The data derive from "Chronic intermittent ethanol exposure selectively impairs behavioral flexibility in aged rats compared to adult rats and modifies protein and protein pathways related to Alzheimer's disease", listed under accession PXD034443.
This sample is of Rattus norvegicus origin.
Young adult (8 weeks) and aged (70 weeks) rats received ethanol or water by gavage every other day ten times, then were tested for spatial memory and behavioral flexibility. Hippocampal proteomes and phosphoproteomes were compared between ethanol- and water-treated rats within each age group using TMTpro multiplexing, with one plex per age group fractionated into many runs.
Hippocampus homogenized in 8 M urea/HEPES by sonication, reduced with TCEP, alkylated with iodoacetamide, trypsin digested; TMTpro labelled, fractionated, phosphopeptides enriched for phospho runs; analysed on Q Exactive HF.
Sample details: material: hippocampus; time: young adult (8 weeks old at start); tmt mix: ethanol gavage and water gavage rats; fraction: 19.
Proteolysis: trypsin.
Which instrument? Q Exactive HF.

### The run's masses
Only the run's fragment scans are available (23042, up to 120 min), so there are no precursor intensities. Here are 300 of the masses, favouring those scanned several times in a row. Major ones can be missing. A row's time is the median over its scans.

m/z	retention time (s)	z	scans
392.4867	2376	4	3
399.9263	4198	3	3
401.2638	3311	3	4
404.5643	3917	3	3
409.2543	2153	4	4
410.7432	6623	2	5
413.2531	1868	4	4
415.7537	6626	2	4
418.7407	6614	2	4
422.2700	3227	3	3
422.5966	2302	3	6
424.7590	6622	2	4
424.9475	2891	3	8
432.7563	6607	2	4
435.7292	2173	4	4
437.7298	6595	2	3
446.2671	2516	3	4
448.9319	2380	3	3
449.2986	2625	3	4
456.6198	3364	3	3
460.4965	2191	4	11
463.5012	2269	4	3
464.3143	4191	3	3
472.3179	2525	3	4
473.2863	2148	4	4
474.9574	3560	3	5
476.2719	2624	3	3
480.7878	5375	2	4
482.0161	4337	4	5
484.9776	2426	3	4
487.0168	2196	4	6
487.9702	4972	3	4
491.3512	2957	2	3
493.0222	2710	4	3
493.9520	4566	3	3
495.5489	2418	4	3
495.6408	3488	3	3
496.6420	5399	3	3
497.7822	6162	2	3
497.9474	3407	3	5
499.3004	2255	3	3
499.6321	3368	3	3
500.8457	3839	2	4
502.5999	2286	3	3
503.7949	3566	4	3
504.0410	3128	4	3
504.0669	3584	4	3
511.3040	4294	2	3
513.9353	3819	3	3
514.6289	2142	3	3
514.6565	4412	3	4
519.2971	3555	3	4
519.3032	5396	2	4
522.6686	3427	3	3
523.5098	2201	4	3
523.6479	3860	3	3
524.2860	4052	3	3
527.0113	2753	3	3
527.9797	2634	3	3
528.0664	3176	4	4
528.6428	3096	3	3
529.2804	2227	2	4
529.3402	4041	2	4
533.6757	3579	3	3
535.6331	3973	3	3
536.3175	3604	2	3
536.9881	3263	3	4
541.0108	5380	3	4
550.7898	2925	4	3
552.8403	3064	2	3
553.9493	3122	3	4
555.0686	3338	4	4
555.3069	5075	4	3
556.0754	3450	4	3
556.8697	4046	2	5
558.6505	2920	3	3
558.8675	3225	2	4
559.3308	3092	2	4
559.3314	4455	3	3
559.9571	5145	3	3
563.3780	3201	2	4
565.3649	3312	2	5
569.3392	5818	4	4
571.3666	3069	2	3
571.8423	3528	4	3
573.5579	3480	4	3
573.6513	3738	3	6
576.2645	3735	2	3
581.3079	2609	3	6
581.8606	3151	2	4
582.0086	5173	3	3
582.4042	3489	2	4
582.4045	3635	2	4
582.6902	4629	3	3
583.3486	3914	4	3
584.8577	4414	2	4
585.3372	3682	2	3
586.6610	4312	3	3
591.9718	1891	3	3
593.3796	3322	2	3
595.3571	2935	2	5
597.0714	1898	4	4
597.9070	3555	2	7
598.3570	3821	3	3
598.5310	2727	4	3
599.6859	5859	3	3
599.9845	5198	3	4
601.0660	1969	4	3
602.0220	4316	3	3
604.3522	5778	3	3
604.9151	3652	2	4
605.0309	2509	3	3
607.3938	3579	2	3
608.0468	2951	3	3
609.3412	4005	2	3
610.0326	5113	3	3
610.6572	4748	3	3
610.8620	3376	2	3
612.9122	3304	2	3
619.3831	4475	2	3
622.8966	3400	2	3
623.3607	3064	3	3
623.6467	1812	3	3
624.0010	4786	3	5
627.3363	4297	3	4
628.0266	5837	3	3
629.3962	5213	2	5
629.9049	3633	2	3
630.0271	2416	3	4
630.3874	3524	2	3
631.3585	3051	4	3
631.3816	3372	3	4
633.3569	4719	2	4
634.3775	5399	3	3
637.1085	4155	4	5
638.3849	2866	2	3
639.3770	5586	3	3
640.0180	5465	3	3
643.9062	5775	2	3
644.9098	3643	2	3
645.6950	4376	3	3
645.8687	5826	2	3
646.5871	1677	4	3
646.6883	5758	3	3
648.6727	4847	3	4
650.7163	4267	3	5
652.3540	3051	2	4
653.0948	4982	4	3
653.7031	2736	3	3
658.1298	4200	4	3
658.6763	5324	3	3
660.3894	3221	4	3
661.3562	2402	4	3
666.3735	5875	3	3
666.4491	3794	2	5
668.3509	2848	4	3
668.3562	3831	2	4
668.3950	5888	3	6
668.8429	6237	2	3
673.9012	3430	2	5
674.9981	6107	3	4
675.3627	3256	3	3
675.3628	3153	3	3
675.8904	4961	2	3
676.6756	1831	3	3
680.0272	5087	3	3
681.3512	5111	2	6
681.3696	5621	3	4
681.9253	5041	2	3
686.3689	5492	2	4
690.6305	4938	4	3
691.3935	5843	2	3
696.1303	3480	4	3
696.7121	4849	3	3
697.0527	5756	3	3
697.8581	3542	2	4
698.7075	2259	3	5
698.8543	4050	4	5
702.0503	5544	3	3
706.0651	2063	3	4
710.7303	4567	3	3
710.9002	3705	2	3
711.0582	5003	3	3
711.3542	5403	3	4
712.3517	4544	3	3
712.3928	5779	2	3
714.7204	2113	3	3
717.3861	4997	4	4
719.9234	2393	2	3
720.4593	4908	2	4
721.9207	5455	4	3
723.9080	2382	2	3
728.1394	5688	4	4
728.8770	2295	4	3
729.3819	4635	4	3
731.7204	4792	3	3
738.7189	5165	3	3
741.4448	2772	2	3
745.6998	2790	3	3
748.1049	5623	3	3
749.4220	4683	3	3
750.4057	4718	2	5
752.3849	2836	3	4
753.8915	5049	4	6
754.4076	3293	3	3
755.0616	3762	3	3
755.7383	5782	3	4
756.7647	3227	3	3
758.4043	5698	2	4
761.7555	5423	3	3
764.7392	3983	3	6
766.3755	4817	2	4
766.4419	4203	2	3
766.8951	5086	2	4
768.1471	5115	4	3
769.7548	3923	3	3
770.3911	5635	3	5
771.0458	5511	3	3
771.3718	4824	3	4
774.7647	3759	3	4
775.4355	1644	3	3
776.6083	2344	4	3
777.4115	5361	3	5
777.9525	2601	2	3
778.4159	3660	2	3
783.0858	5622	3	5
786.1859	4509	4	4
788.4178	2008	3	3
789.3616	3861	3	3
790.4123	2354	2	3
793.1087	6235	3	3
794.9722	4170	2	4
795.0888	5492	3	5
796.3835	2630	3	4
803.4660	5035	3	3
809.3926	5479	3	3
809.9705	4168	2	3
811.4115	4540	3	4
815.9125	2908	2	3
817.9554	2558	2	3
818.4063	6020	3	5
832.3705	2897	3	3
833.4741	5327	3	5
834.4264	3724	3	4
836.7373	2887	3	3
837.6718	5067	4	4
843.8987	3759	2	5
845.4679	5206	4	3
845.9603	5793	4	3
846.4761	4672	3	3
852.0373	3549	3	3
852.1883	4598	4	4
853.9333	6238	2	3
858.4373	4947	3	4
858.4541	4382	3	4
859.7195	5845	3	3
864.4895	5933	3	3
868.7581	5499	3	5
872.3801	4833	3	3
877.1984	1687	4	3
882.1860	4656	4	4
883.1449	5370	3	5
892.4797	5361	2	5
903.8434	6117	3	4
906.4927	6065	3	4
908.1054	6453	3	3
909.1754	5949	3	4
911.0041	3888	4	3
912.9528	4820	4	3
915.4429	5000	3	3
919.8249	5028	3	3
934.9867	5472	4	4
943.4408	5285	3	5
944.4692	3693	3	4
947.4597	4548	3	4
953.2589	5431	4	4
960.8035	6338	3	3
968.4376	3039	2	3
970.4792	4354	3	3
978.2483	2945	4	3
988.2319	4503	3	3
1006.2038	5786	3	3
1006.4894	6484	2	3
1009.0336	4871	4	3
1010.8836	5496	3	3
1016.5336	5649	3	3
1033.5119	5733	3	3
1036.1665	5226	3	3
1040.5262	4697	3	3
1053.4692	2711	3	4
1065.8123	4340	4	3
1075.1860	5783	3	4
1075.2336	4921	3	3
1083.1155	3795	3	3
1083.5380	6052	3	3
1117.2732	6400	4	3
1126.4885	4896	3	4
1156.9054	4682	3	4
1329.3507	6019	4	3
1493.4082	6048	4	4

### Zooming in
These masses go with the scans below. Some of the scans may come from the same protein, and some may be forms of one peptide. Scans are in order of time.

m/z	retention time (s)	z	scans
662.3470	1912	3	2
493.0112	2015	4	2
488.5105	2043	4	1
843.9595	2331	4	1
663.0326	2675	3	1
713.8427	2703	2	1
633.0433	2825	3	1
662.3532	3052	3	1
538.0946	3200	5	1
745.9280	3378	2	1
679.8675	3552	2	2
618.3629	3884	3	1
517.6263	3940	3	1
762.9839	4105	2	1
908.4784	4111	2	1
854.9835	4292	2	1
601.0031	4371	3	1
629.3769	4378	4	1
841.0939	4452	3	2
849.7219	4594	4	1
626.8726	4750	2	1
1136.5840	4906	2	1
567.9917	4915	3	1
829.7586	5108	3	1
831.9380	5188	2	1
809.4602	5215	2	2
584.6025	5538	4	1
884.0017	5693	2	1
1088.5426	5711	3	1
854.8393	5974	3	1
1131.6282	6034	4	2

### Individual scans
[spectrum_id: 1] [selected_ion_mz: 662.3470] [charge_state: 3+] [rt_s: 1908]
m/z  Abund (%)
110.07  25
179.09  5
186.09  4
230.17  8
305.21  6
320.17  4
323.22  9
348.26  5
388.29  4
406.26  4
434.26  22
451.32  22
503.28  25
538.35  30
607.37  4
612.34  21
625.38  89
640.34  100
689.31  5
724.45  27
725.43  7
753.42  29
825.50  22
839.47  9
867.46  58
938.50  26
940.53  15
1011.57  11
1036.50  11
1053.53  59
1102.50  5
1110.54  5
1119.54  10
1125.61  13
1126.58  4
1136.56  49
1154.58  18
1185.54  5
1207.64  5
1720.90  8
Peptide matches:
#1 (tmtpro)-EC(cam)H(ox)LNADTVSSK(tmtpro) 0.75
From: AP-2 complex subunit beta (Ap2b1, P62944), if the peptide is right
Assigned peaks: {"imm H": 110.07, "intact tag": 305.21, "a1": 406.26, "b1": 434.26, "y1": 451.32, "y2": 538.35, "y3-H2O": 607.37, "y3": 625.38, "y4": 724.45, "y5": 825.50, "y6": 940.53, "y7": 1011.57, "y8": 1125.61}

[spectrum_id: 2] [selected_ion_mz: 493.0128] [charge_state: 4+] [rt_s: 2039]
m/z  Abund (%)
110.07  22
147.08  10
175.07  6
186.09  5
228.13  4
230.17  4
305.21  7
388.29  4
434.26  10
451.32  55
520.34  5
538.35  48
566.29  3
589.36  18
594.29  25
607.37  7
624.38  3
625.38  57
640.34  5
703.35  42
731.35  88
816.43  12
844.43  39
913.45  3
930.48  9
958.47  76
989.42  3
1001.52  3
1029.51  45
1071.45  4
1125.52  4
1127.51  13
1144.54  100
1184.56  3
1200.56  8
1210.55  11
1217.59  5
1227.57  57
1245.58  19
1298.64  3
Peptide matches:
#1 (tmtpro)-EC(cam)HLNADTVSSK(tmtpro) 0.99
From: AP-2 complex subunit beta (Ap2b1, P62944)
Assigned peaks: {"imm H": 110.07, "internal SS-CO": 147.08, "internal SS": 175.07, "internal NA": 186.09, "internal LN": 228.13, "intact tag": 305.21, "b1": 434.26, "y1": 451.32, "y2-H2O": 520.34, "y2": 538.35, "a2": 566.29, "b2": 594.29, "y3-H2O": 607.37, "y3": 625.38, "a3": 703.35, "b3": 731.35, "a4": 816.43, "b4": 844.43, "a5": 930.48, "b5": 958.47, "a6": 1001.52, "b6": 1029.51, "b7-NH3": 1127.51, "b7": 1144.54, "a8": 1217.59, "b8-H2O": 1227.57, "b8": 1245.58}

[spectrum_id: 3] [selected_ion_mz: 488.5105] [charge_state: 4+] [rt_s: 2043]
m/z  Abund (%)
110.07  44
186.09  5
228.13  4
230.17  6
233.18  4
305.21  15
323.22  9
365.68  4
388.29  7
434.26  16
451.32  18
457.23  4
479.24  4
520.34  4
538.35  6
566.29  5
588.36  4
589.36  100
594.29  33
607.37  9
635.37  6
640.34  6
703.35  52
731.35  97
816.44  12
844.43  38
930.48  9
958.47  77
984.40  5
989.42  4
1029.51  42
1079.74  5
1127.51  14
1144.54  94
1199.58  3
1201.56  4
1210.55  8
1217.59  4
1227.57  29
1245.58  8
Against scan 2, this peptide measures about 18.01 Da lighter. The peaks in common include that scan's b3, b4, b5, b6, b7, b8, y1 and y2. Shifted by that mass: that scan's y3 to 607.37.
Peptide matches:
#1 (tmtpro)-EC(cam)HLNADTVS(-h2o)SK(tmtpro) 0.80
From: AP-2 complex subunit beta (Ap2b1, P62944), if the peptide is right
Assigned peaks: {"imm H": 110.07, "internal NA": 186.09, "internal LN": 228.13, "intact tag": 305.21, "b1": 434.26, "y1": 451.32, "y2-H2O": 520.34, "y2": 538.35, "a2": 566.29, "y3-H2O": 589.36, "b2": 594.29, "y3": 607.37, "a3": 703.35, "b3": 731.35, "a4": 816.44, "b4": 844.43, "a5": 930.48, "b5": 958.47, "b6": 1029.51, "b7-NH3": 1127.51, "b7": 1144.54, "a8": 1217.59, "b8-H2O": 1227.57, "b8": 1245.58}

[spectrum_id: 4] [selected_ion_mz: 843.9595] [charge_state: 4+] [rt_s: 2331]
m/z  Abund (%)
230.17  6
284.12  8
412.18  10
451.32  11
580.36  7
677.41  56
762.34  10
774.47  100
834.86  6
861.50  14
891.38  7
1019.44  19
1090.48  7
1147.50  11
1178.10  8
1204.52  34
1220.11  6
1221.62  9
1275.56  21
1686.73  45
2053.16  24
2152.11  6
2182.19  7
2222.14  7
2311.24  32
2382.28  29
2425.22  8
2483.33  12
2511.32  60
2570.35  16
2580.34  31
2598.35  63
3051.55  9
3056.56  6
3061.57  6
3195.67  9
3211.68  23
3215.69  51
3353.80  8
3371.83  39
Peptide matches:
#1 (tmtpro)-EK(tmtpro)TPSPK(tmtpro)EEDEEAESPPEK(tmtpro) 0.90
From: Nuclear ubiquitous casein and cyclin-dependent kinase substrate 1 (Nucks1, Q9EPJ0)
Assigned peaks: {"y1": 451.32, "y2": 580.36, "y3": 677.41, "y4": 774.47, "y5": 861.50, "y14": 2222.14}

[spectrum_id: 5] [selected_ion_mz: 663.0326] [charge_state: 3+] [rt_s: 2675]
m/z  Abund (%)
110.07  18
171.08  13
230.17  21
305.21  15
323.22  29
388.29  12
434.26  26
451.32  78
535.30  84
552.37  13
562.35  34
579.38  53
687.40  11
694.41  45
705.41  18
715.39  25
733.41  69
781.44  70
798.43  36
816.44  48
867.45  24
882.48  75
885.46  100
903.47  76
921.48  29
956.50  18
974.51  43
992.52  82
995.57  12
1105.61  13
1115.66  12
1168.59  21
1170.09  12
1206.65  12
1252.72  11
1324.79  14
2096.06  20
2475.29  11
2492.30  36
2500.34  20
Peptide matches:
#1 (tmtpro)-ETPTTSAITSDQK(tmtpro) 0.99
From: Protein FAM234B (Fam234b, D3ZWJ9)
Assigned peaks: {"intact tag": 305.21, "b1": 434.26, "y1": 451.32, "b2": 535.30, "y2-NH3": 562.35, "y2": 579.38, "y3": 694.41, "a4": 705.41, "b4-H2O": 715.39, "b4": 733.41, "y4": 781.44, "b5-H2O": 816.44, "y5": 882.48, "b6-H2O": 903.47, "b6": 921.48, "b7-H2O": 974.51, "b7": 992.52, "y6": 995.57, "b8": 1105.61, "b9": 1206.65}

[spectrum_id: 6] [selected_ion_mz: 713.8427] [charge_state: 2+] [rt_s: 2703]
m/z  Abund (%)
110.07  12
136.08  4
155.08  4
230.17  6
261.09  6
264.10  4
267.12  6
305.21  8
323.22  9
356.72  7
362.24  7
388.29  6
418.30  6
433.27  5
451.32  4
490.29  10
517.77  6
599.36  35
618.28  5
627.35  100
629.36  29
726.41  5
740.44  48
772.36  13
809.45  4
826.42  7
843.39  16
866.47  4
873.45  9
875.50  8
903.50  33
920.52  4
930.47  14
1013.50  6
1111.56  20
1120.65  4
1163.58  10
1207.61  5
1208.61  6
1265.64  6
Peptide matches:
#1 (tmtpro)-QGHIYMEMN 0.99
From: AP-2 complex subunit beta (Ap2b1, P62944)
Assigned peaks: {"imm H": 110.07, "imm Y": 136.08, "internal ME": 261.09, "y2": 264.10, "intact tag": 305.21, "b1": 433.27, "b2": 490.29, "b6 2+": 517.77, "a3": 599.36, "b3": 627.35, "b4": 740.44, "a5": 875.50, "b5": 903.50, "b7": 1163.58}

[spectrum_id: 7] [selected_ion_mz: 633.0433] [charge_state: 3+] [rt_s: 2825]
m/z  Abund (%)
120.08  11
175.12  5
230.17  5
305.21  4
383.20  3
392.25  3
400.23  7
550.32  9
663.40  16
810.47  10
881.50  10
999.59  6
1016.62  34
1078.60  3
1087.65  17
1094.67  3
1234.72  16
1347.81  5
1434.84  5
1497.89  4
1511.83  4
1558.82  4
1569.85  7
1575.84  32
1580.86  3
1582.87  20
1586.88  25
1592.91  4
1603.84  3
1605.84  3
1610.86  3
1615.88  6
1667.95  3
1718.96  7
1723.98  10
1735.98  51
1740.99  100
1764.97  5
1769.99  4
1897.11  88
Peptide matches:
#1 (tmtpro)-SASLFAPSK(tmtpro)PQR 0.99
From: SH3 and multiple ankyrin repeat domains protein 3 (Shank3, Q9JLU4)
Assigned peaks: {"imm F": 120.08, "y1": 175.12, "intact tag": 305.21, "y3-NH3": 383.20, "b1": 392.25, "y3": 400.23, "b3": 550.32, "b4": 663.40, "b5": 810.47, "b6": 881.50, "y6-NH3": 999.59, "y6": 1016.62, "y7": 1087.65, "y8": 1234.72, "y9": 1347.81, "y10": 1434.84, "b9": 1497.89, "p": 1897.11}

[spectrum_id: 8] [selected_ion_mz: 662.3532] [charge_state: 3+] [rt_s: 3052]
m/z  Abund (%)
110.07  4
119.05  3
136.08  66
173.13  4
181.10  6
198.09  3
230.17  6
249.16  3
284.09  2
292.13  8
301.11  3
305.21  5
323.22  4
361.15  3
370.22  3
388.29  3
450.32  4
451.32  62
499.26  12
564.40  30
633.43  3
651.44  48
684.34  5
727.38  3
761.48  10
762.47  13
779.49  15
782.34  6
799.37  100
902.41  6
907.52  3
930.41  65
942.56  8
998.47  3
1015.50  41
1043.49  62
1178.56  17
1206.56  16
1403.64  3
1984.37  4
Peptide matches:
#1 RNVEGQDMLYQSLK(tmtpro) 0.99
From: AP-2 complex subunit beta (Ap2b1, P62944)
Assigned peaks: {"imm Y": 136.08, "internal YQ": 292.13, "internal GQD": 301.11, "intact tag": 305.21, "b3": 370.22, "y1": 451.32, "b4": 499.26, "y2": 564.40, "y3-H2O": 633.43, "y3": 651.44, "b6": 684.34, "y4-H2O": 761.48, "y4-NH3": 762.47, "y4": 779.49, "b7-NH3": 782.34, "b7": 799.37, "a8": 902.41, "b8": 930.41, "y5": 942.56, "a9": 1015.50, "b9": 1043.49, "a10": 1178.56, "b10": 1206.56, "b12-H2O": 1403.64}

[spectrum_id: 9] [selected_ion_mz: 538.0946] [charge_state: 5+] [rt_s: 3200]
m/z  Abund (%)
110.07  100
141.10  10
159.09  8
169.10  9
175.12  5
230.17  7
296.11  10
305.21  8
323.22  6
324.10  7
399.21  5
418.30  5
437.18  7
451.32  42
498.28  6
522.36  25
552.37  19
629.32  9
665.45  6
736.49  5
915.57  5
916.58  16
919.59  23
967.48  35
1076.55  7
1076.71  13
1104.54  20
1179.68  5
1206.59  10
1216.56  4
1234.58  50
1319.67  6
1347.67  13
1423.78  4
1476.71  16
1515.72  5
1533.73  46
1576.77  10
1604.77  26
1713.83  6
Peptide matches:
#1 (tmtpro)-DRFEDHEIEGAHLPALTK(tmtpro) 0.90
From: SH3 and multiple ankyrin repeat domains protein 3 (Shank3, Q9JLU4)
Assigned peaks: {"imm H": 110.07, "intact tag": 305.21, "y1": 451.32, "y2": 552.37, "y3": 665.45, "y4": 736.49, "b5": 967.48, "a6": 1076.55, "b6": 1104.54, "b7-NH3": 1216.56, "b10-NH3": 1515.72}

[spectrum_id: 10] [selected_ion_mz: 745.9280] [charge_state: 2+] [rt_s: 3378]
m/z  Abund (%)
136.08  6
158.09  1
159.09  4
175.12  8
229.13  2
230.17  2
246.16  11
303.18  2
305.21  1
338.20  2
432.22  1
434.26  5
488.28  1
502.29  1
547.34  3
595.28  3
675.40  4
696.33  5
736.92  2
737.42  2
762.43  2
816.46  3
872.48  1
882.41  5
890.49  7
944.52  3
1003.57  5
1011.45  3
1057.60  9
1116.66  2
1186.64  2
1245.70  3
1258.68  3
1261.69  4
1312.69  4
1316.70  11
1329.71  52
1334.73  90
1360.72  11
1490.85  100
Peptide matches:
#1 (tmtpro)-ELQSQILEAR 0.99
From: Dolichol-phosphate mannosyltransferase subunit 3 (Dpm3, D3ZIJ5)
Assigned peaks: {"y1-NH3": 158.09, "y1": 175.12, "y2-NH3": 229.13, "y2": 246.16, "intact tag": 305.21, "b1": 434.26, "y4": 488.28, "b2": 547.34, "b3": 675.40, "p-H2O 2+": 736.92, "p-NH3 2+": 737.42, "b4": 762.43, "y7": 816.46, "b5-H2O": 872.48, "b5": 890.49, "y8": 944.52, "b6": 1003.57, "y9": 1057.60, "b7": 1116.66, "b8": 1245.70, "p": 1490.85}

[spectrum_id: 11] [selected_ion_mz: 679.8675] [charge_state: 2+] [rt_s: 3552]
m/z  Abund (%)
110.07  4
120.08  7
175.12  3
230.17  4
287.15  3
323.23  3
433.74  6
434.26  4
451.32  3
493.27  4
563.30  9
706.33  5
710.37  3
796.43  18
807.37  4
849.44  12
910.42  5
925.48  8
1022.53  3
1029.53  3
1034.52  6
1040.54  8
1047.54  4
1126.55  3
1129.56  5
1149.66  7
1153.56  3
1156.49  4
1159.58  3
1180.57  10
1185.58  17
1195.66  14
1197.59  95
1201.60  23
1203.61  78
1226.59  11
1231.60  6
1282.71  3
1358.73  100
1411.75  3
Peptide matches:
#1 (tmtpro)-EEFRPTIY 0.50
From: Guanine nucleotide-binding protein subunit alpha-13 (Gna13, Q6Q7Y5), if the peptide is right
Assigned peaks: {"imm F": 120.08, "b4 2+": 433.74, "b1": 434.26, "y4": 493.27, "b2": 563.30, "b3": 710.37, "y6": 796.43, "b4-NH3": 849.44, "y7": 925.48, "b6-NH3": 1047.54, "p": 1358.73}

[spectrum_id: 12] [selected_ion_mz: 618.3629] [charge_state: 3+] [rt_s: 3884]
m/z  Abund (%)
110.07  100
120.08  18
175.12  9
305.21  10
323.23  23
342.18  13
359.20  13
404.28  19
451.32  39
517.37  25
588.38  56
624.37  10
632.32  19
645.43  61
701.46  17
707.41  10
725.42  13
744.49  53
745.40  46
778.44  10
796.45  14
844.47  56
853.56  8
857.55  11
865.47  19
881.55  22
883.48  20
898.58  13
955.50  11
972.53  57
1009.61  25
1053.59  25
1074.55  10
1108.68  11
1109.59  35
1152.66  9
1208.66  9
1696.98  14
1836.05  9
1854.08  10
Peptide matches:
#1 (tmtpro)-VLQVHQVLC(cam)IPSR 0.99
From: Ubiquitin-associated domain-containing protein 2 (Ubac2, F7FKE7)
Assigned peaks: {"imm H": 110.07, "y1": 175.12, "intact tag": 305.21, "y3-NH3": 342.18, "y3": 359.20, "b1": 404.28, "b2": 517.37, "y5": 632.32, "b3": 645.43, "b4": 744.49, "y6": 745.40, "y7": 844.47, "a5": 853.56, "b5": 881.55, "y8-NH3": 955.50, "y8": 972.53, "b6": 1009.61, "b7": 1108.68, "y9": 1109.59, "y10": 1208.66}
Probable second peptide in the scan: (tmtpro)-FTATASLGVIHK(tmtpro) [z=3] - y1 451.32, y2 588.38, b3 624.37, y3 701.46, b4 725.42, b5 796.45, y5 857.55, b6 883.48, b8 1053.59, b9 1152.66

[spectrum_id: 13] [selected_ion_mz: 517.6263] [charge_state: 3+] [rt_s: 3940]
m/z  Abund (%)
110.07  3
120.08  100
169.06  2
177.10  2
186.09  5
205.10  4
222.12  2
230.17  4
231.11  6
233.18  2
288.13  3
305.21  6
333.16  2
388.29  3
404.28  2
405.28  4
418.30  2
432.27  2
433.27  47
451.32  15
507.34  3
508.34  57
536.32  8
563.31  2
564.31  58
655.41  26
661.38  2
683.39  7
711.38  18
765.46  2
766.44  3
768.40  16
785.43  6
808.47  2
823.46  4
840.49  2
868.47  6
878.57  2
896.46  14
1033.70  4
Peptide matches:
#1 (tmtpro)-QMFGQFGK(tmtpro) 0.99
From: RNA binding protein fox-1 homolog (Rbfox3, A6HL63)
Assigned peaks: {"imm F": 120.08, "internal FG-CO": 177.10, "internal GQ": 186.09, "internal FG": 205.10, "intact tag": 305.21, "internal FGQ": 333.16, "a1": 405.28, "b1": 433.27, "y1": 451.32, "y2": 508.34, "a2": 536.32, "b2": 564.31, "y3": 655.41, "a3": 683.39, "b3": 711.38, "y4-H2O": 765.46, "y4-NH3": 766.44, "b4": 768.40, "y5-NH3": 823.46, "y5": 840.49, "a5": 868.47, "b5": 896.46}

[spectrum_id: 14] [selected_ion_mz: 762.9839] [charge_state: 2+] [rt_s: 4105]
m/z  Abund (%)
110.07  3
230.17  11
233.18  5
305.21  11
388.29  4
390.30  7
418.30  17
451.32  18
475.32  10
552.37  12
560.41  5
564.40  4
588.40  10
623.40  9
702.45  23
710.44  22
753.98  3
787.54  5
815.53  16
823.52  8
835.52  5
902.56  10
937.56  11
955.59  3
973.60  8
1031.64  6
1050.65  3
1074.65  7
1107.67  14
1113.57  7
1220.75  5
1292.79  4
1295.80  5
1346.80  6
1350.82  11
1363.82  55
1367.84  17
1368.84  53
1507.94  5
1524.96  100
Peptide matches:
#1 (tmtpro)-LGLNISATK(tmtpro) 0.99
From: Phenylalanine--tRNA ligase beta subunit (Farsb, Q68FT7)
Assigned peaks: {"intact tag": 305.21, "a1": 390.30, "b1": 418.30, "y1": 451.32, "b2": 475.32, "y2": 552.37, "a3": 560.41, "b3": 588.40, "y3": 623.40, "b4": 702.45, "y4": 710.44, "p-H2O 2+": 753.98, "a5": 787.54, "b5": 815.53, "y5": 823.52, "b6": 902.56, "y6": 937.56, "b7-H2O": 955.59, "b7": 973.60, "y7": 1050.65, "b8": 1074.65, "y8": 1107.67, "p": 1524.96}

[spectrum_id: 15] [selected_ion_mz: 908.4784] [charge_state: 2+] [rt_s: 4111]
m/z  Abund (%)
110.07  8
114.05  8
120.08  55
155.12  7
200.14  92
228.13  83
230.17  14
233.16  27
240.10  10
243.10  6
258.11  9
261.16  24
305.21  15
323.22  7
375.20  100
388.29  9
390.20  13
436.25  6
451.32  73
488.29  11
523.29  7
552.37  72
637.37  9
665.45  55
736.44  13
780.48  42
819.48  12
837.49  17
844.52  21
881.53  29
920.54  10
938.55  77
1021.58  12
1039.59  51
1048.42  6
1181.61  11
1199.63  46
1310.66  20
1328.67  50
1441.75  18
Peptide matches:
#1 NIFIEC(cam)TGTDLTK(tmtpro) 0.99
From: Phenylalanine--tRNA ligase beta subunit (Farsb, Q68FT7)
Assigned peaks: {"imm F": 120.08, "a2": 200.14, "b2": 228.13, "internal IF-CO": 233.16, "internal IF": 261.16, "intact tag": 305.21, "b3": 375.20, "internal FIE": 390.20, "y1": 451.32, "b4": 488.29, "y2": 552.37, "y3": 665.45, "y4": 780.48, "y5": 881.53, "y6-H2O": 920.54, "y6": 938.55, "y7-H2O": 1021.58, "y7": 1039.59, "y8-H2O": 1181.61, "y8": 1199.63, "y9-H2O": 1310.66, "y9": 1328.67, "y10": 1441.75}

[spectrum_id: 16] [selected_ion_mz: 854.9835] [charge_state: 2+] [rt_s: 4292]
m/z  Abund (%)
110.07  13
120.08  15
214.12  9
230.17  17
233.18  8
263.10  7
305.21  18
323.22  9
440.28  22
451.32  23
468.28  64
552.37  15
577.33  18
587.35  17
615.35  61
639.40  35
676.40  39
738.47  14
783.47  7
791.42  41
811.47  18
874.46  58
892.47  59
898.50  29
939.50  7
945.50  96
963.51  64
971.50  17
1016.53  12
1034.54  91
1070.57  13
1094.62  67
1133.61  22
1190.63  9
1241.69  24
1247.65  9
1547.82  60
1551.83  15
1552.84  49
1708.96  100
Peptide matches:
#1 (tmtpro)-YFPVC(cam)VSTK(tmtpro) 0.99
From: WASH complex subunit 1 (Washc1, B2RYF7)
Assigned peaks: {"imm F": 120.08, "intact tag": 305.21, "a1": 440.28, "y1": 451.32, "b1": 468.28, "y2": 552.37, "a2": 587.35, "b2": 615.35, "y3": 639.40, "y4": 738.47, "a4": 783.47, "b4": 811.47, "y5": 898.50, "b5": 971.50, "b6": 1070.57, "y7": 1094.62, "y8": 1241.69, "p": 1708.96}

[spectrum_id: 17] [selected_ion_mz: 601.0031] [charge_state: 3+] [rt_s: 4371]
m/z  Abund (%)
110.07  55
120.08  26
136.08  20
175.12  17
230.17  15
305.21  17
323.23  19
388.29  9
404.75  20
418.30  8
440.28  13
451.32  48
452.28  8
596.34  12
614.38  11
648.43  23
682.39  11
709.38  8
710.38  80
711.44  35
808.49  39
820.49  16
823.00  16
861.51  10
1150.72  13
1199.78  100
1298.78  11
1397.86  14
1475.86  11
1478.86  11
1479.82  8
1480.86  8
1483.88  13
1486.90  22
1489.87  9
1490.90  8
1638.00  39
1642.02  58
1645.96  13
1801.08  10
Peptide matches:
#1 (tmtpro)-FSGNPWPPYK(tmtpro) 0.99
From: E3 ubiquitin-protein ligase (Ubr3, D4A7F0)
Assigned peaks: {"imm F": 120.08, "imm Y": 136.08, "intact tag": 305.21, "y4 2+": 404.75, "y1": 451.32, "b1": 452.28, "b3": 596.34, "y2": 614.38, "a4": 682.39, "b4": 710.38, "y3": 711.44, "y4": 808.49}

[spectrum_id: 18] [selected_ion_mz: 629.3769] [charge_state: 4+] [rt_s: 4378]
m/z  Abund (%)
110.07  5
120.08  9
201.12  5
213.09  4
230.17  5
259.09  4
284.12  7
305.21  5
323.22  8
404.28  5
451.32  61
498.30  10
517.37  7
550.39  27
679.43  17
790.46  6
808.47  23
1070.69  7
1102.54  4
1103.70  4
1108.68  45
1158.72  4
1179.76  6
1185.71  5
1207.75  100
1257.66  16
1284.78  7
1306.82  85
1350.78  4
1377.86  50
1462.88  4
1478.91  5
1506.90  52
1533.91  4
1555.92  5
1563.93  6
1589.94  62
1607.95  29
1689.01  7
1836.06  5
Peptide matches:
#1 (tmtpro)-EK(tmtpro)ELVVAETVEEVK(tmtpro) 0.99
From: Large ribosomal subunit protein mL50 (ENSRNOG00000068816, A0A8I6AF38)
Assigned peaks: {"internal TV": 201.12, "internal EE": 259.09, "intact tag": 305.21, "y1": 451.32, "b3 2+": 498.30, "y2": 550.39, "y3": 679.43, "y4-H2O": 790.46, "y4": 808.47, "b4": 1108.68, "a5": 1179.76, "b5": 1207.75, "b6": 1306.82, "b7": 1377.86, "a8": 1478.91, "b8": 1506.90, "b9-H2O": 1589.94, "b9": 1607.95, "b10-H2O": 1689.01, "b11": 1836.06}

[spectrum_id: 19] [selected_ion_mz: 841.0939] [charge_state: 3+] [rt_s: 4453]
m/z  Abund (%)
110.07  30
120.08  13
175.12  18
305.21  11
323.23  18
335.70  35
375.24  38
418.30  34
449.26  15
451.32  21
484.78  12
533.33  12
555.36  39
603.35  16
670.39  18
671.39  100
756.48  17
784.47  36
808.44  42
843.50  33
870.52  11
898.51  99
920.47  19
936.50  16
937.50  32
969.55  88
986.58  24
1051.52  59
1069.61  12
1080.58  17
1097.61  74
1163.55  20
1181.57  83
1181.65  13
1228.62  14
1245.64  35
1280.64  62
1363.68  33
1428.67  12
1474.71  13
Peptide matches:
#1 (tmtpro)-LHDINAQM(ox)VEDQGFLDSLR 0.90
From: AP-2 complex subunit beta (Ap2b1, P62944)
Assigned peaks: {"imm H": 110.07, "imm F": 120.08, "y1": 175.12, "intact tag": 305.21, "b3 2+": 335.70, "y3": 375.24, "b1": 418.30, "b5 2+": 449.26, "b6 2+": 484.78, "b2": 555.36, "y5": 603.35, "b3": 670.39}

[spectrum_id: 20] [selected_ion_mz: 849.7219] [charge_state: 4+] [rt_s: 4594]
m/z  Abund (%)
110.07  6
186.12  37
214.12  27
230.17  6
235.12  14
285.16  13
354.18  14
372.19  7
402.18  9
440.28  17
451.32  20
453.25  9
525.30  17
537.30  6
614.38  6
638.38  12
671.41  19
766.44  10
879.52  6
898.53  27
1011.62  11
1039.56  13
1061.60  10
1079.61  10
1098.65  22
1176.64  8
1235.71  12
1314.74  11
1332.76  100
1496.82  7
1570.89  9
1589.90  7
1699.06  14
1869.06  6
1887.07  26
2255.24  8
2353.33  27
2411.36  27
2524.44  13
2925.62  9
Peptide matches:
#1 (tmtpro)-NVASVC(cam)LQIGYPTVASVPHSIINGYK(tmtpro) 0.90
From: Large ribosomal subunit protein uL10 (Rplp0, P19945)
Assigned peaks: {"imm H": 110.07, "internal PH": 235.12, "internal ING": 285.16, "internal C(cam)LQ": 402.18, "y1": 451.32, "y2": 614.38, "y3": 671.41, "y5": 898.53, "y6": 1011.62, "y7": 1098.65, "b8": 1176.64, "y8": 1235.71, "y9-H2O": 1314.74, "y9": 1332.76, "y12": 1589.90, "y15-H2O": 1869.06, "y15": 1887.07}

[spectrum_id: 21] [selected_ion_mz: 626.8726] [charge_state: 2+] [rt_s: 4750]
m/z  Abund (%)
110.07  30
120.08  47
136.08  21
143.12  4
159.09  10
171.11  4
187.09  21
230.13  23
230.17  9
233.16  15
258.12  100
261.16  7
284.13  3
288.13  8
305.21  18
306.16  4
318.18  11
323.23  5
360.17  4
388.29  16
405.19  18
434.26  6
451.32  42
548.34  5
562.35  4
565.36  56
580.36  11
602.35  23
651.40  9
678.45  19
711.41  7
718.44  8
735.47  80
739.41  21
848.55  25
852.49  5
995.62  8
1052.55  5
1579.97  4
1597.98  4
Peptide matches:
#1 AWFLGLNK(tmtpro) 0.99
From: Fibroblast growth factor 14 (Fgf14, Q8R5L7) (or a close relative)
Assigned peaks: {"imm F": 120.08, "internal LG-CO": 143.12, "imm W": 159.09, "internal LG": 171.11, "a2": 230.13, "internal FL-CO": 233.16, "b2": 258.12, "internal FL": 261.16, "intact tag": 305.21, "internal FLG": 318.18, "b3": 405.19, "y1": 451.32, "y2-NH3": 548.34, "y2": 565.36, "y3": 678.45, "y4-NH3": 718.44, "y4": 735.47, "y5": 848.55, "y6": 995.62}

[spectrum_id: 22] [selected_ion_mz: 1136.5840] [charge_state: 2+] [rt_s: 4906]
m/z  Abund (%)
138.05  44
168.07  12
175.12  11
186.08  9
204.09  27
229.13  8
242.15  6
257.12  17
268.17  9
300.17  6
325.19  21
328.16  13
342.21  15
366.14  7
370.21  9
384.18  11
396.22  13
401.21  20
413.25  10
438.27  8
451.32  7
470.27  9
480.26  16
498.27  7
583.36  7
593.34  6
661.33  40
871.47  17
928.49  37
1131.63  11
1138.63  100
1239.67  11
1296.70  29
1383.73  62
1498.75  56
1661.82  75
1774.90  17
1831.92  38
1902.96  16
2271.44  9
Peptide matches:
#1 LGAGAAGLYDSGTPLGPLPYPER 0.99
From: SH3 and multiple ankyrin repeat domains protein 3 (Shank3, Q9JLU4)
Assigned peaks: {"y1": 175.12, "b3": 242.15, "internal GAGA": 257.12, "internal PLG": 268.17, "a5": 342.21, "b5": 370.21, "y3-NH3": 384.18, "y3": 401.21, "a7": 470.27, "b7-H2O": 480.26, "b7": 498.27, "b8-H2O": 593.34, "y5": 661.33, "y7": 871.47, "y8": 928.49, "y10": 1138.63, "y11": 1239.67, "y12": 1296.70, "y13": 1383.73, "b17": 1498.75, "y15": 1661.82, "y16": 1774.90, "y17": 1831.92, "y18": 1902.96}

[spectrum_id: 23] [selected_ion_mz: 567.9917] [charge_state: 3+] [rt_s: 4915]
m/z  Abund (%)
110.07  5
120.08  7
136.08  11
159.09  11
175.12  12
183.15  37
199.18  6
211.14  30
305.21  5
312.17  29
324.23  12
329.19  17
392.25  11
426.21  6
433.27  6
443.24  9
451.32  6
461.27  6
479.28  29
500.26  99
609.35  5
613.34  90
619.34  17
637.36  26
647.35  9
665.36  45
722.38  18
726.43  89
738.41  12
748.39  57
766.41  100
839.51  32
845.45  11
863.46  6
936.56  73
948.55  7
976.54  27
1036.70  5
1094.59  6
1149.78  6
Peptide matches:
#1 (tmtpro)-SSWTPLLLGNPGR 0.99
From: 11-beta-hydroxysteroid dehydrogenase 1 (Hsd11b1, P16232)
Assigned peaks: {"imm W": 159.09, "y1": 175.12, "internal PL-CO": 183.15, "internal PL": 211.14, "intact tag": 305.21, "y3-NH3": 312.17, "internal PLL": 324.23, "y3": 329.19, "b1": 392.25, "y4-NH3": 426.21, "y4": 443.24, "b2-H2O": 461.27, "b2": 479.28, "y5": 500.26, "y6": 613.34, "b3-H2O": 647.35, "b3": 665.36, "y7": 726.43, "a4": 738.41, "b4-H2O": 748.39, "b4": 766.41, "y8": 839.51, "b5-H2O": 845.45, "b5": 863.46, "y9": 936.56, "a6": 948.55, "b6": 976.54}

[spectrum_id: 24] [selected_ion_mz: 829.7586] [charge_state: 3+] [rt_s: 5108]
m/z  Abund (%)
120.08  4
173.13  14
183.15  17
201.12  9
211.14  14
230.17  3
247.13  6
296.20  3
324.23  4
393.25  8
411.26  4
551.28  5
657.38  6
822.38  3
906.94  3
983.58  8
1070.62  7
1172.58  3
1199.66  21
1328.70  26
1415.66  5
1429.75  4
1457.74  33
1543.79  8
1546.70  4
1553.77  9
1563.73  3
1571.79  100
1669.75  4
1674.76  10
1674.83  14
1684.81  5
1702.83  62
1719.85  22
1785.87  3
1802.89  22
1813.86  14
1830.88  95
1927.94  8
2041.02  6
Peptide matches:
#1 (tmtpro)-MDK(tmtpro)SEEENMQPLLSLD 0.99
From: Clavesin-2 (Clvs2, A6JUQ6)
Assigned peaks: {"internal LS-CO": 173.13, "internal PL-CO": 183.15, "internal LS": 201.12, "internal PL": 211.14, "y2": 247.13, "internal PLL": 324.23, "internal PLLS": 411.26, "b2": 551.28, "y6": 657.38, "b10-H2O 2+": 906.94, "b3": 983.58, "b4": 1070.62, "b5": 1199.66, "b6": 1328.70, "a7": 1429.75, "b7": 1457.74, "a8": 1543.79, "b8-H2O": 1553.77, "b8": 1571.79, "a9": 1674.83, "b9-H2O": 1684.81, "b9": 1702.83, "a10": 1802.89, "b10-NH3": 1813.86, "b10": 1830.88, "b11": 1927.94, "b12": 2041.02}

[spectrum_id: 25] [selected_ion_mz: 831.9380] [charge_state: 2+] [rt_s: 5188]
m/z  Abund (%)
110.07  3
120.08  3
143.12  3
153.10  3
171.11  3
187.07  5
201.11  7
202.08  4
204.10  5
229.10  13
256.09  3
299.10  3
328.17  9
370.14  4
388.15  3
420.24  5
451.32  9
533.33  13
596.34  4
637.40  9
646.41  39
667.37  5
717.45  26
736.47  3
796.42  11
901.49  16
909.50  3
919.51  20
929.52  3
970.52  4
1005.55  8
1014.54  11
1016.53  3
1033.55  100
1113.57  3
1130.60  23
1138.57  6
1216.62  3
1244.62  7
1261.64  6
Peptide matches:
#1 (tmtpro)-DLIADSNPMVVAN 0.99
From: AP-2 complex subunit beta (Ap2b1, P62944)
Assigned peaks: {"internal VA-CO": 143.12, "internal VA": 171.11, "y2-NH3": 187.07, "internal PM-CO": 201.11, "internal SN": 202.08, "y2": 204.10, "internal PM": 229.10, "internal PMV": 328.17, "internal ADSN": 388.15, "b1": 420.24, "b2": 533.33, "b3": 646.41, "b4": 717.45, "b6-H2O": 901.49, "b6": 919.51, "a7": 1005.55, "b7-NH3": 1016.53, "b7": 1033.55, "b8-NH3": 1113.57, "b8": 1130.60, "b9-NH3": 1244.62, "b9": 1261.64}

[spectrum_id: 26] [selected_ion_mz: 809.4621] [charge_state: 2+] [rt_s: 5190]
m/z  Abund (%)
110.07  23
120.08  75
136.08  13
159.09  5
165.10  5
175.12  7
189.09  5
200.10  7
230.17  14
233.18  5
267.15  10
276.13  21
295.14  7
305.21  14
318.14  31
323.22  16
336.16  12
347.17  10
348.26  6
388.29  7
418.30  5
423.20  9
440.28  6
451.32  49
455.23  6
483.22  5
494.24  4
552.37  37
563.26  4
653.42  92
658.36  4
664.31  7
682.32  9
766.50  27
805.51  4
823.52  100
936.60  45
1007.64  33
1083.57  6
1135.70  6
Peptide matches:
#1 TSFFQALGITTK(tmtpro) 0.99
From: Large ribosomal subunit protein uL10 (Rplp0, P19945)
Assigned peaks: {"imm F": 120.08, "b2": 189.09, "internal QA": 200.10, "internal FF-CO": 267.15, "internal FQ": 276.13, "internal FF": 295.14, "intact tag": 305.21, "b3-H2O": 318.14, "b3": 336.16, "internal FQA": 347.17, "internal FFQ": 423.20, "y1": 451.32, "a4": 455.23, "b4": 483.22, "internal FFQA": 494.24, "y2": 552.37, "y3": 653.42, "b6-H2O": 664.31, "b6": 682.32, "y4": 766.50, "y5-H2O": 805.51, "y5": 823.52, "y6": 936.60, "y7": 1007.64, "y8": 1135.70}

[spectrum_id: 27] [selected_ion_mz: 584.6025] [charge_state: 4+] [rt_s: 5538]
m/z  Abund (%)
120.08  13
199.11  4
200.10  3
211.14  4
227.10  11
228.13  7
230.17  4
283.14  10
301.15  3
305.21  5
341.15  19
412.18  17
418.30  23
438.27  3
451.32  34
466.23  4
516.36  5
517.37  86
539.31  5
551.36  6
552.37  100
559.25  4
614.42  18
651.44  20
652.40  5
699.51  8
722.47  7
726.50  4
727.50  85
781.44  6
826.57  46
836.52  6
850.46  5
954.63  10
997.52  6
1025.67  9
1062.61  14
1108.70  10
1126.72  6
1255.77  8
Peptide matches:
#1 (tmtpro)-LVPLVQATFPENAVTK(tmtpro) 0.99
From: Ankyrin 1 (Ank1, A0A8I5ZJ94)
Assigned peaks: {"imm F": 120.08, "internal PE-CO": 199.11, "internal QA": 200.10, "internal PL": 211.14, "internal PE": 227.10, "internal VQ": 228.13, "internal QAT-H2O": 283.14, "internal QAT": 301.15, "intact tag": 305.21, "internal PEN": 341.15, "internal PENA": 412.18, "b1": 418.30, "internal PLVQ": 438.27, "y1": 451.32, "b2": 517.37, "y2": 552.37, "b3": 614.42, "y3": 651.44, "a4": 699.51, "y4": 722.47, "b4": 727.50, "b5": 826.57, "y5": 836.52, "b6": 954.63, "b7": 1025.67, "y7": 1062.61, "b8-H2O": 1108.70, "b8": 1126.72, "b9-H2O": 1255.77}

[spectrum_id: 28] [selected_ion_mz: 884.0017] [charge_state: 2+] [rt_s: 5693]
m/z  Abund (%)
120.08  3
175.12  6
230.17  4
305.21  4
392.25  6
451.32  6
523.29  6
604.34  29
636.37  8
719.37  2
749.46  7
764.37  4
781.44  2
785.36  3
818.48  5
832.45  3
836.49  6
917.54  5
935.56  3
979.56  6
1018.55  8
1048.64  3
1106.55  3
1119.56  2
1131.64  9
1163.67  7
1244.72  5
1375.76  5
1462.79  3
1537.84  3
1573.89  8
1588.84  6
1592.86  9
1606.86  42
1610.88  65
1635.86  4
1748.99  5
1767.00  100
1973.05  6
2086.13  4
Peptide matches:
#1 (tmtpro)-SMILSVLDTSLQR 0.99
From: SH3 and multiple ankyrin repeat domains protein 3 (Shank3, Q9JLU4)
Assigned peaks: {"y1": 175.12, "intact tag": 305.21, "b1": 392.25, "b2": 523.29, "y5": 604.34, "b3": 636.37, "y6": 719.37, "b4": 749.46, "b5-H2O": 818.48, "y7": 832.45, "b5": 836.49, "b6-H2O": 917.54, "b6": 935.56, "y9": 1018.55, "b7": 1048.64, "y10": 1131.64, "b8": 1163.67, "y11": 1244.72, "y12": 1375.76, "p": 1767.00}

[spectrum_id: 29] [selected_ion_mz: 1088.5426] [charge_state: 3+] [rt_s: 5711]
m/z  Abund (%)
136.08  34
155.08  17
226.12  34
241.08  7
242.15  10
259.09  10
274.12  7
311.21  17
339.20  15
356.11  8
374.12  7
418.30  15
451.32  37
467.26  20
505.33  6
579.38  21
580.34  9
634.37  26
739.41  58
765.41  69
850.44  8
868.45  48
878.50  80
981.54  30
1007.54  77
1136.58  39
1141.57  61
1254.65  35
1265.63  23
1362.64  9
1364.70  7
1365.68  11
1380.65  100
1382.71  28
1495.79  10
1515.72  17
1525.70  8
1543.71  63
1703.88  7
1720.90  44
Peptide matches:
#1 (tmtpro)-LSEMLEEEDYPGAIQLC(cam)LEC(cam)QK(tmtpro) 0.99
From: Syndetin (Vps50, F1LSG8)
Assigned peaks: {"imm Y": 136.08, "internal PG": 155.08, "internal PGA": 226.12, "internal EE-H2O": 241.08, "internal IQ": 242.15, "internal EE": 259.09, "internal LC(cam)": 274.12, "internal PGAI": 339.20, "internal EED-H2O": 356.11, "internal EED": 374.12, "b1": 418.30, "y1": 451.32, "internal PGAIQ": 467.26, "b2": 505.33, "y2": 579.38, "internal PGAIQL": 580.34, "b3": 634.37, "y3": 739.41, "b4": 765.41, "y4-H2O": 850.44, "y4": 868.45, "b5": 878.50, "y5": 981.54, "b6": 1007.54, "b7": 1136.58, "y6": 1141.57, "y7": 1254.65, "b8": 1265.63, "b9-H2O": 1362.64, "y8-H2O": 1364.70, "y8-NH3": 1365.68, "b9": 1380.65, "y8": 1382.71, "y9": 1495.79, "a10": 1515.72, "b10-H2O": 1525.70, "b10": 1543.71, "y12-NH3": 1703.88, "y12": 1720.90}

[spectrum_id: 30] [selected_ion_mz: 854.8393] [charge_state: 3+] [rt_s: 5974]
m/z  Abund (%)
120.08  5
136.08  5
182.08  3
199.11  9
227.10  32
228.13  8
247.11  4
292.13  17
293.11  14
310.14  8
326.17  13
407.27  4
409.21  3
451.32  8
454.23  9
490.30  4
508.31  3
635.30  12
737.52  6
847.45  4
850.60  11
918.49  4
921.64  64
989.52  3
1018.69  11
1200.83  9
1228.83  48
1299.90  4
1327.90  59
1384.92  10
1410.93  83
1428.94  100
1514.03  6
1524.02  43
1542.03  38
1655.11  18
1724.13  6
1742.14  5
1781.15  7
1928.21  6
Peptide matches:
#1 (tmtpro)-K(tmtpro)LAPPLVTLLSGEPEVQY 0.99
From: AP-2 complex subunit beta (Ap2b1, P62944)
Assigned peaks: {"imm Y": 136.08, "y1": 182.08, "internal EP-CO": 199.11, "internal EP": 227.10, "internal VQ": 228.13, "y2-H2O": 292.13, "y2-NH3": 293.11, "y2": 310.14, "internal PEV": 326.17, "internal PPLV": 407.27, "y3": 409.21, "internal PEVQ": 454.23, "internal PPLVT": 508.31, "y5": 635.30, "b1": 737.52, "b2": 850.60, "b3": 921.64, "b4": 1018.69, "a6": 1200.83, "b6": 1228.83, "a7": 1299.90, "b7": 1327.90, "b8-H2O": 1410.93, "b8": 1428.94, "a9": 1514.03, "b9-H2O": 1524.02, "b9": 1542.03, "b10": 1655.11, "b11-H2O": 1724.13, "b11": 1742.14, "b12-H2O": 1781.15, "b13": 1928.21}

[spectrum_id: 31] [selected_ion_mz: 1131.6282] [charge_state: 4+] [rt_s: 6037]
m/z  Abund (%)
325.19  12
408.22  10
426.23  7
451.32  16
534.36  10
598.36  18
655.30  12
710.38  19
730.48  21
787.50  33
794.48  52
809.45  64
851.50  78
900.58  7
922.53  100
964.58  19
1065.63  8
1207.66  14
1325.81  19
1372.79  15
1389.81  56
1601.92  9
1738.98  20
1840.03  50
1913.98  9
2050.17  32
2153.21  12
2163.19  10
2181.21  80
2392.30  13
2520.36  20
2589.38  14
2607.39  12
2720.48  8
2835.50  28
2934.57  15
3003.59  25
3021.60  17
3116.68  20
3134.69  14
Peptide matches:
#1 (tmtpro)-NSFGVIPSTPLAIHTPLMPNQSIDVSLPLNTLGPVM(ox)K(tmtpro) 0.99
From: AP-2 complex subunit beta (Ap2b1, P62944)
Assigned peaks: {"internal PLN": 325.19, "internal PLNT": 426.23, "y1": 451.32, "y2-CH4SO": 534.36, "y2": 598.36, "internal PNQSID": 655.30, "b4": 710.38, "y4-CH4SO": 730.48, "y5-CH4SO": 787.50, "y4": 794.48, "b5": 809.45, "y5": 851.50, "y6-CH4SO": 900.58, "b6": 922.53, "y6": 964.58, "y7": 1065.63, "b9": 1207.66, "y10-CH4SO": 1325.81, "y10-NH3": 1372.79, "y10": 1389.81, "b13": 1601.92, "b14": 1738.98, "b15": 1840.03, "b17": 2050.17, "a18": 2153.21, "b18-H2O": 2163.19, "b18": 2181.21, "b20": 2392.30, "b21": 2520.36, "b22-H2O": 2589.38, "b22": 2607.39, "b23": 2720.48, "b24": 2835.50, "b25": 2934.57, "b26-H2O": 3003.59, "b26": 3021.60, "b27-H2O": 3116.68, "b27": 3134.69}

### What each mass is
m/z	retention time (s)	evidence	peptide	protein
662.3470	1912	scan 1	(tmtpro)-EC(cam)H(ox)LNADTVSSK(tmtpro) (uncertain)	Ap2b1, if the peptide is right
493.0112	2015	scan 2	(tmtpro)-EC(cam)HLNADTVSSK(tmtpro)	Ap2b1
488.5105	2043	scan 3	(tmtpro)-EC(cam)HLNADTVS(-h2o)SK(tmtpro) (uncertain)	Ap2b1, if the peptide is right
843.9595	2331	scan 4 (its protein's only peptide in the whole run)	(tmtpro)-EK(tmtpro)TPSPK(tmtpro)EEDEEAESPPEK(tmtpro)	Nucks1 (rests on one peptide)
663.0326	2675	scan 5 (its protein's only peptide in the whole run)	(tmtpro)-ETPTTSAITSDQK(tmtpro)	Fam234b (rests on one peptide)
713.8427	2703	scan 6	(tmtpro)-QGHIYMEMN	Ap2b1
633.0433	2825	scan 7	(tmtpro)-SASLFAPSK(tmtpro)PQR	Shank3
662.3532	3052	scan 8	RNVEGQDMLYQSLK(tmtpro)	Ap2b1
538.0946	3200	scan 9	(tmtpro)-DRFEDHEIEGAHLPALTK(tmtpro)	Shank3
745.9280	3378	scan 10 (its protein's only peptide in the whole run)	(tmtpro)-ELQSQILEAR	Dpm3 (rests on one peptide)
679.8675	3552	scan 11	(tmtpro)-EEFRPTIY (uncertain)	Gna13, if the peptide is right
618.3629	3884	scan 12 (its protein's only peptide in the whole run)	(tmtpro)-VLQVHQVLC(cam)IPSR	Ubac2 (rests on one peptide)
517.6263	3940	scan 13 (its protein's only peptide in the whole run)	(tmtpro)-QMFGQFGK(tmtpro)	Rbfox3 (rests on one peptide)
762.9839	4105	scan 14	(tmtpro)-LGLNISATK(tmtpro)	Farsb
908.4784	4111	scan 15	NIFIEC(cam)TGTDLTK(tmtpro)	Farsb
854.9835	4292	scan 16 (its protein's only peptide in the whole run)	(tmtpro)-YFPVC(cam)VSTK(tmtpro)	Washc1 (rests on one peptide)
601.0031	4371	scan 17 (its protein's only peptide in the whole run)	(tmtpro)-FSGNPWPPYK(tmtpro)	Ubr3 (rests on one peptide)
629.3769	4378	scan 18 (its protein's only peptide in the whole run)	(tmtpro)-EK(tmtpro)ELVVAETVEEVK(tmtpro)	Large ribosomal subunit protein mL50 (A0A8I6AF38) (rests on one peptide)
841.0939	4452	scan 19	(tmtpro)-LHDINAQM(ox)VEDQGFLDSLR	Ap2b1
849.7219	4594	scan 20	(tmtpro)-NVASVC(cam)LQIGYPTVASVPHSIINGYK(tmtpro)	Rplp0
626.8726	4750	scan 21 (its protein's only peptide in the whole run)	AWFLGLNK(tmtpro)	Fgf14 (or a close relative) (rests on one peptide)
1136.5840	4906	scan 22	LGAGAAGLYDSGTPLGPLPYPER	Shank3
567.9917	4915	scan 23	(tmtpro)-SSWTPLLLGNPGR	Hsd11b1
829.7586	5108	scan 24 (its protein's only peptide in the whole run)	(tmtpro)-MDK(tmtpro)SEEENMQPLLSLD	Clvs2 (rests on one peptide)
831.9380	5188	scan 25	(tmtpro)-DLIADSNPMVVAN	Ap2b1
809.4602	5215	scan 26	TSFFQALGITTK(tmtpro)	Rplp0
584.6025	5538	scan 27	(tmtpro)-LVPLVQATFPENAVTK(tmtpro)	Ank1
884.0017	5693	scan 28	(tmtpro)-SMILSVLDTSLQR	Shank3
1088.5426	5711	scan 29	(tmtpro)-LSEMLEEEDYPGAIQLC(cam)LEC(cam)QK(tmtpro)	Vps50
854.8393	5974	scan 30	(tmtpro)-K(tmtpro)LAPPLVTLLSGEPEVQY	Ap2b1
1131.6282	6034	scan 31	(tmtpro)-NSFGVIPSTPLAIHTPLMPNQSIDVSLPLNTLGPVM(ox)K(tmtpro)	Ap2b1

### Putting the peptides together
- Scans 2, 6, 8, 19, 25, 30 and 31: 7 peptides of AP-2 complex subunit beta (Ap2b1, P62944). These scans cover residues 148-179, 283-300, 733-741, 760-796, 856-867 and 879-892 of its 937 residues. Scans 1 and 3 may belong here too.
- Scans 7, 9, 22 and 28: 4 peptides of SH3 and multiple ankyrin repeat domains protein 3 (Shank3, Q9JLU4). These scans cover residues 863-885, 938-949, 1195-1207 and 1696-1713 of its 1740 residues.
- Scans 14 and 15: 2 peptides of Phenylalanine--tRNA ligase beta subunit (Farsb, Q68FT7). These scans cover residues 250-262 and 427-435 of its 589 residues.
- Scans 20 and 26: 2 peptides of Large ribosomal subunit protein uL10 (Rplp0, P19945). These scans cover residues 135-146 and 221-246 of its 317 residues.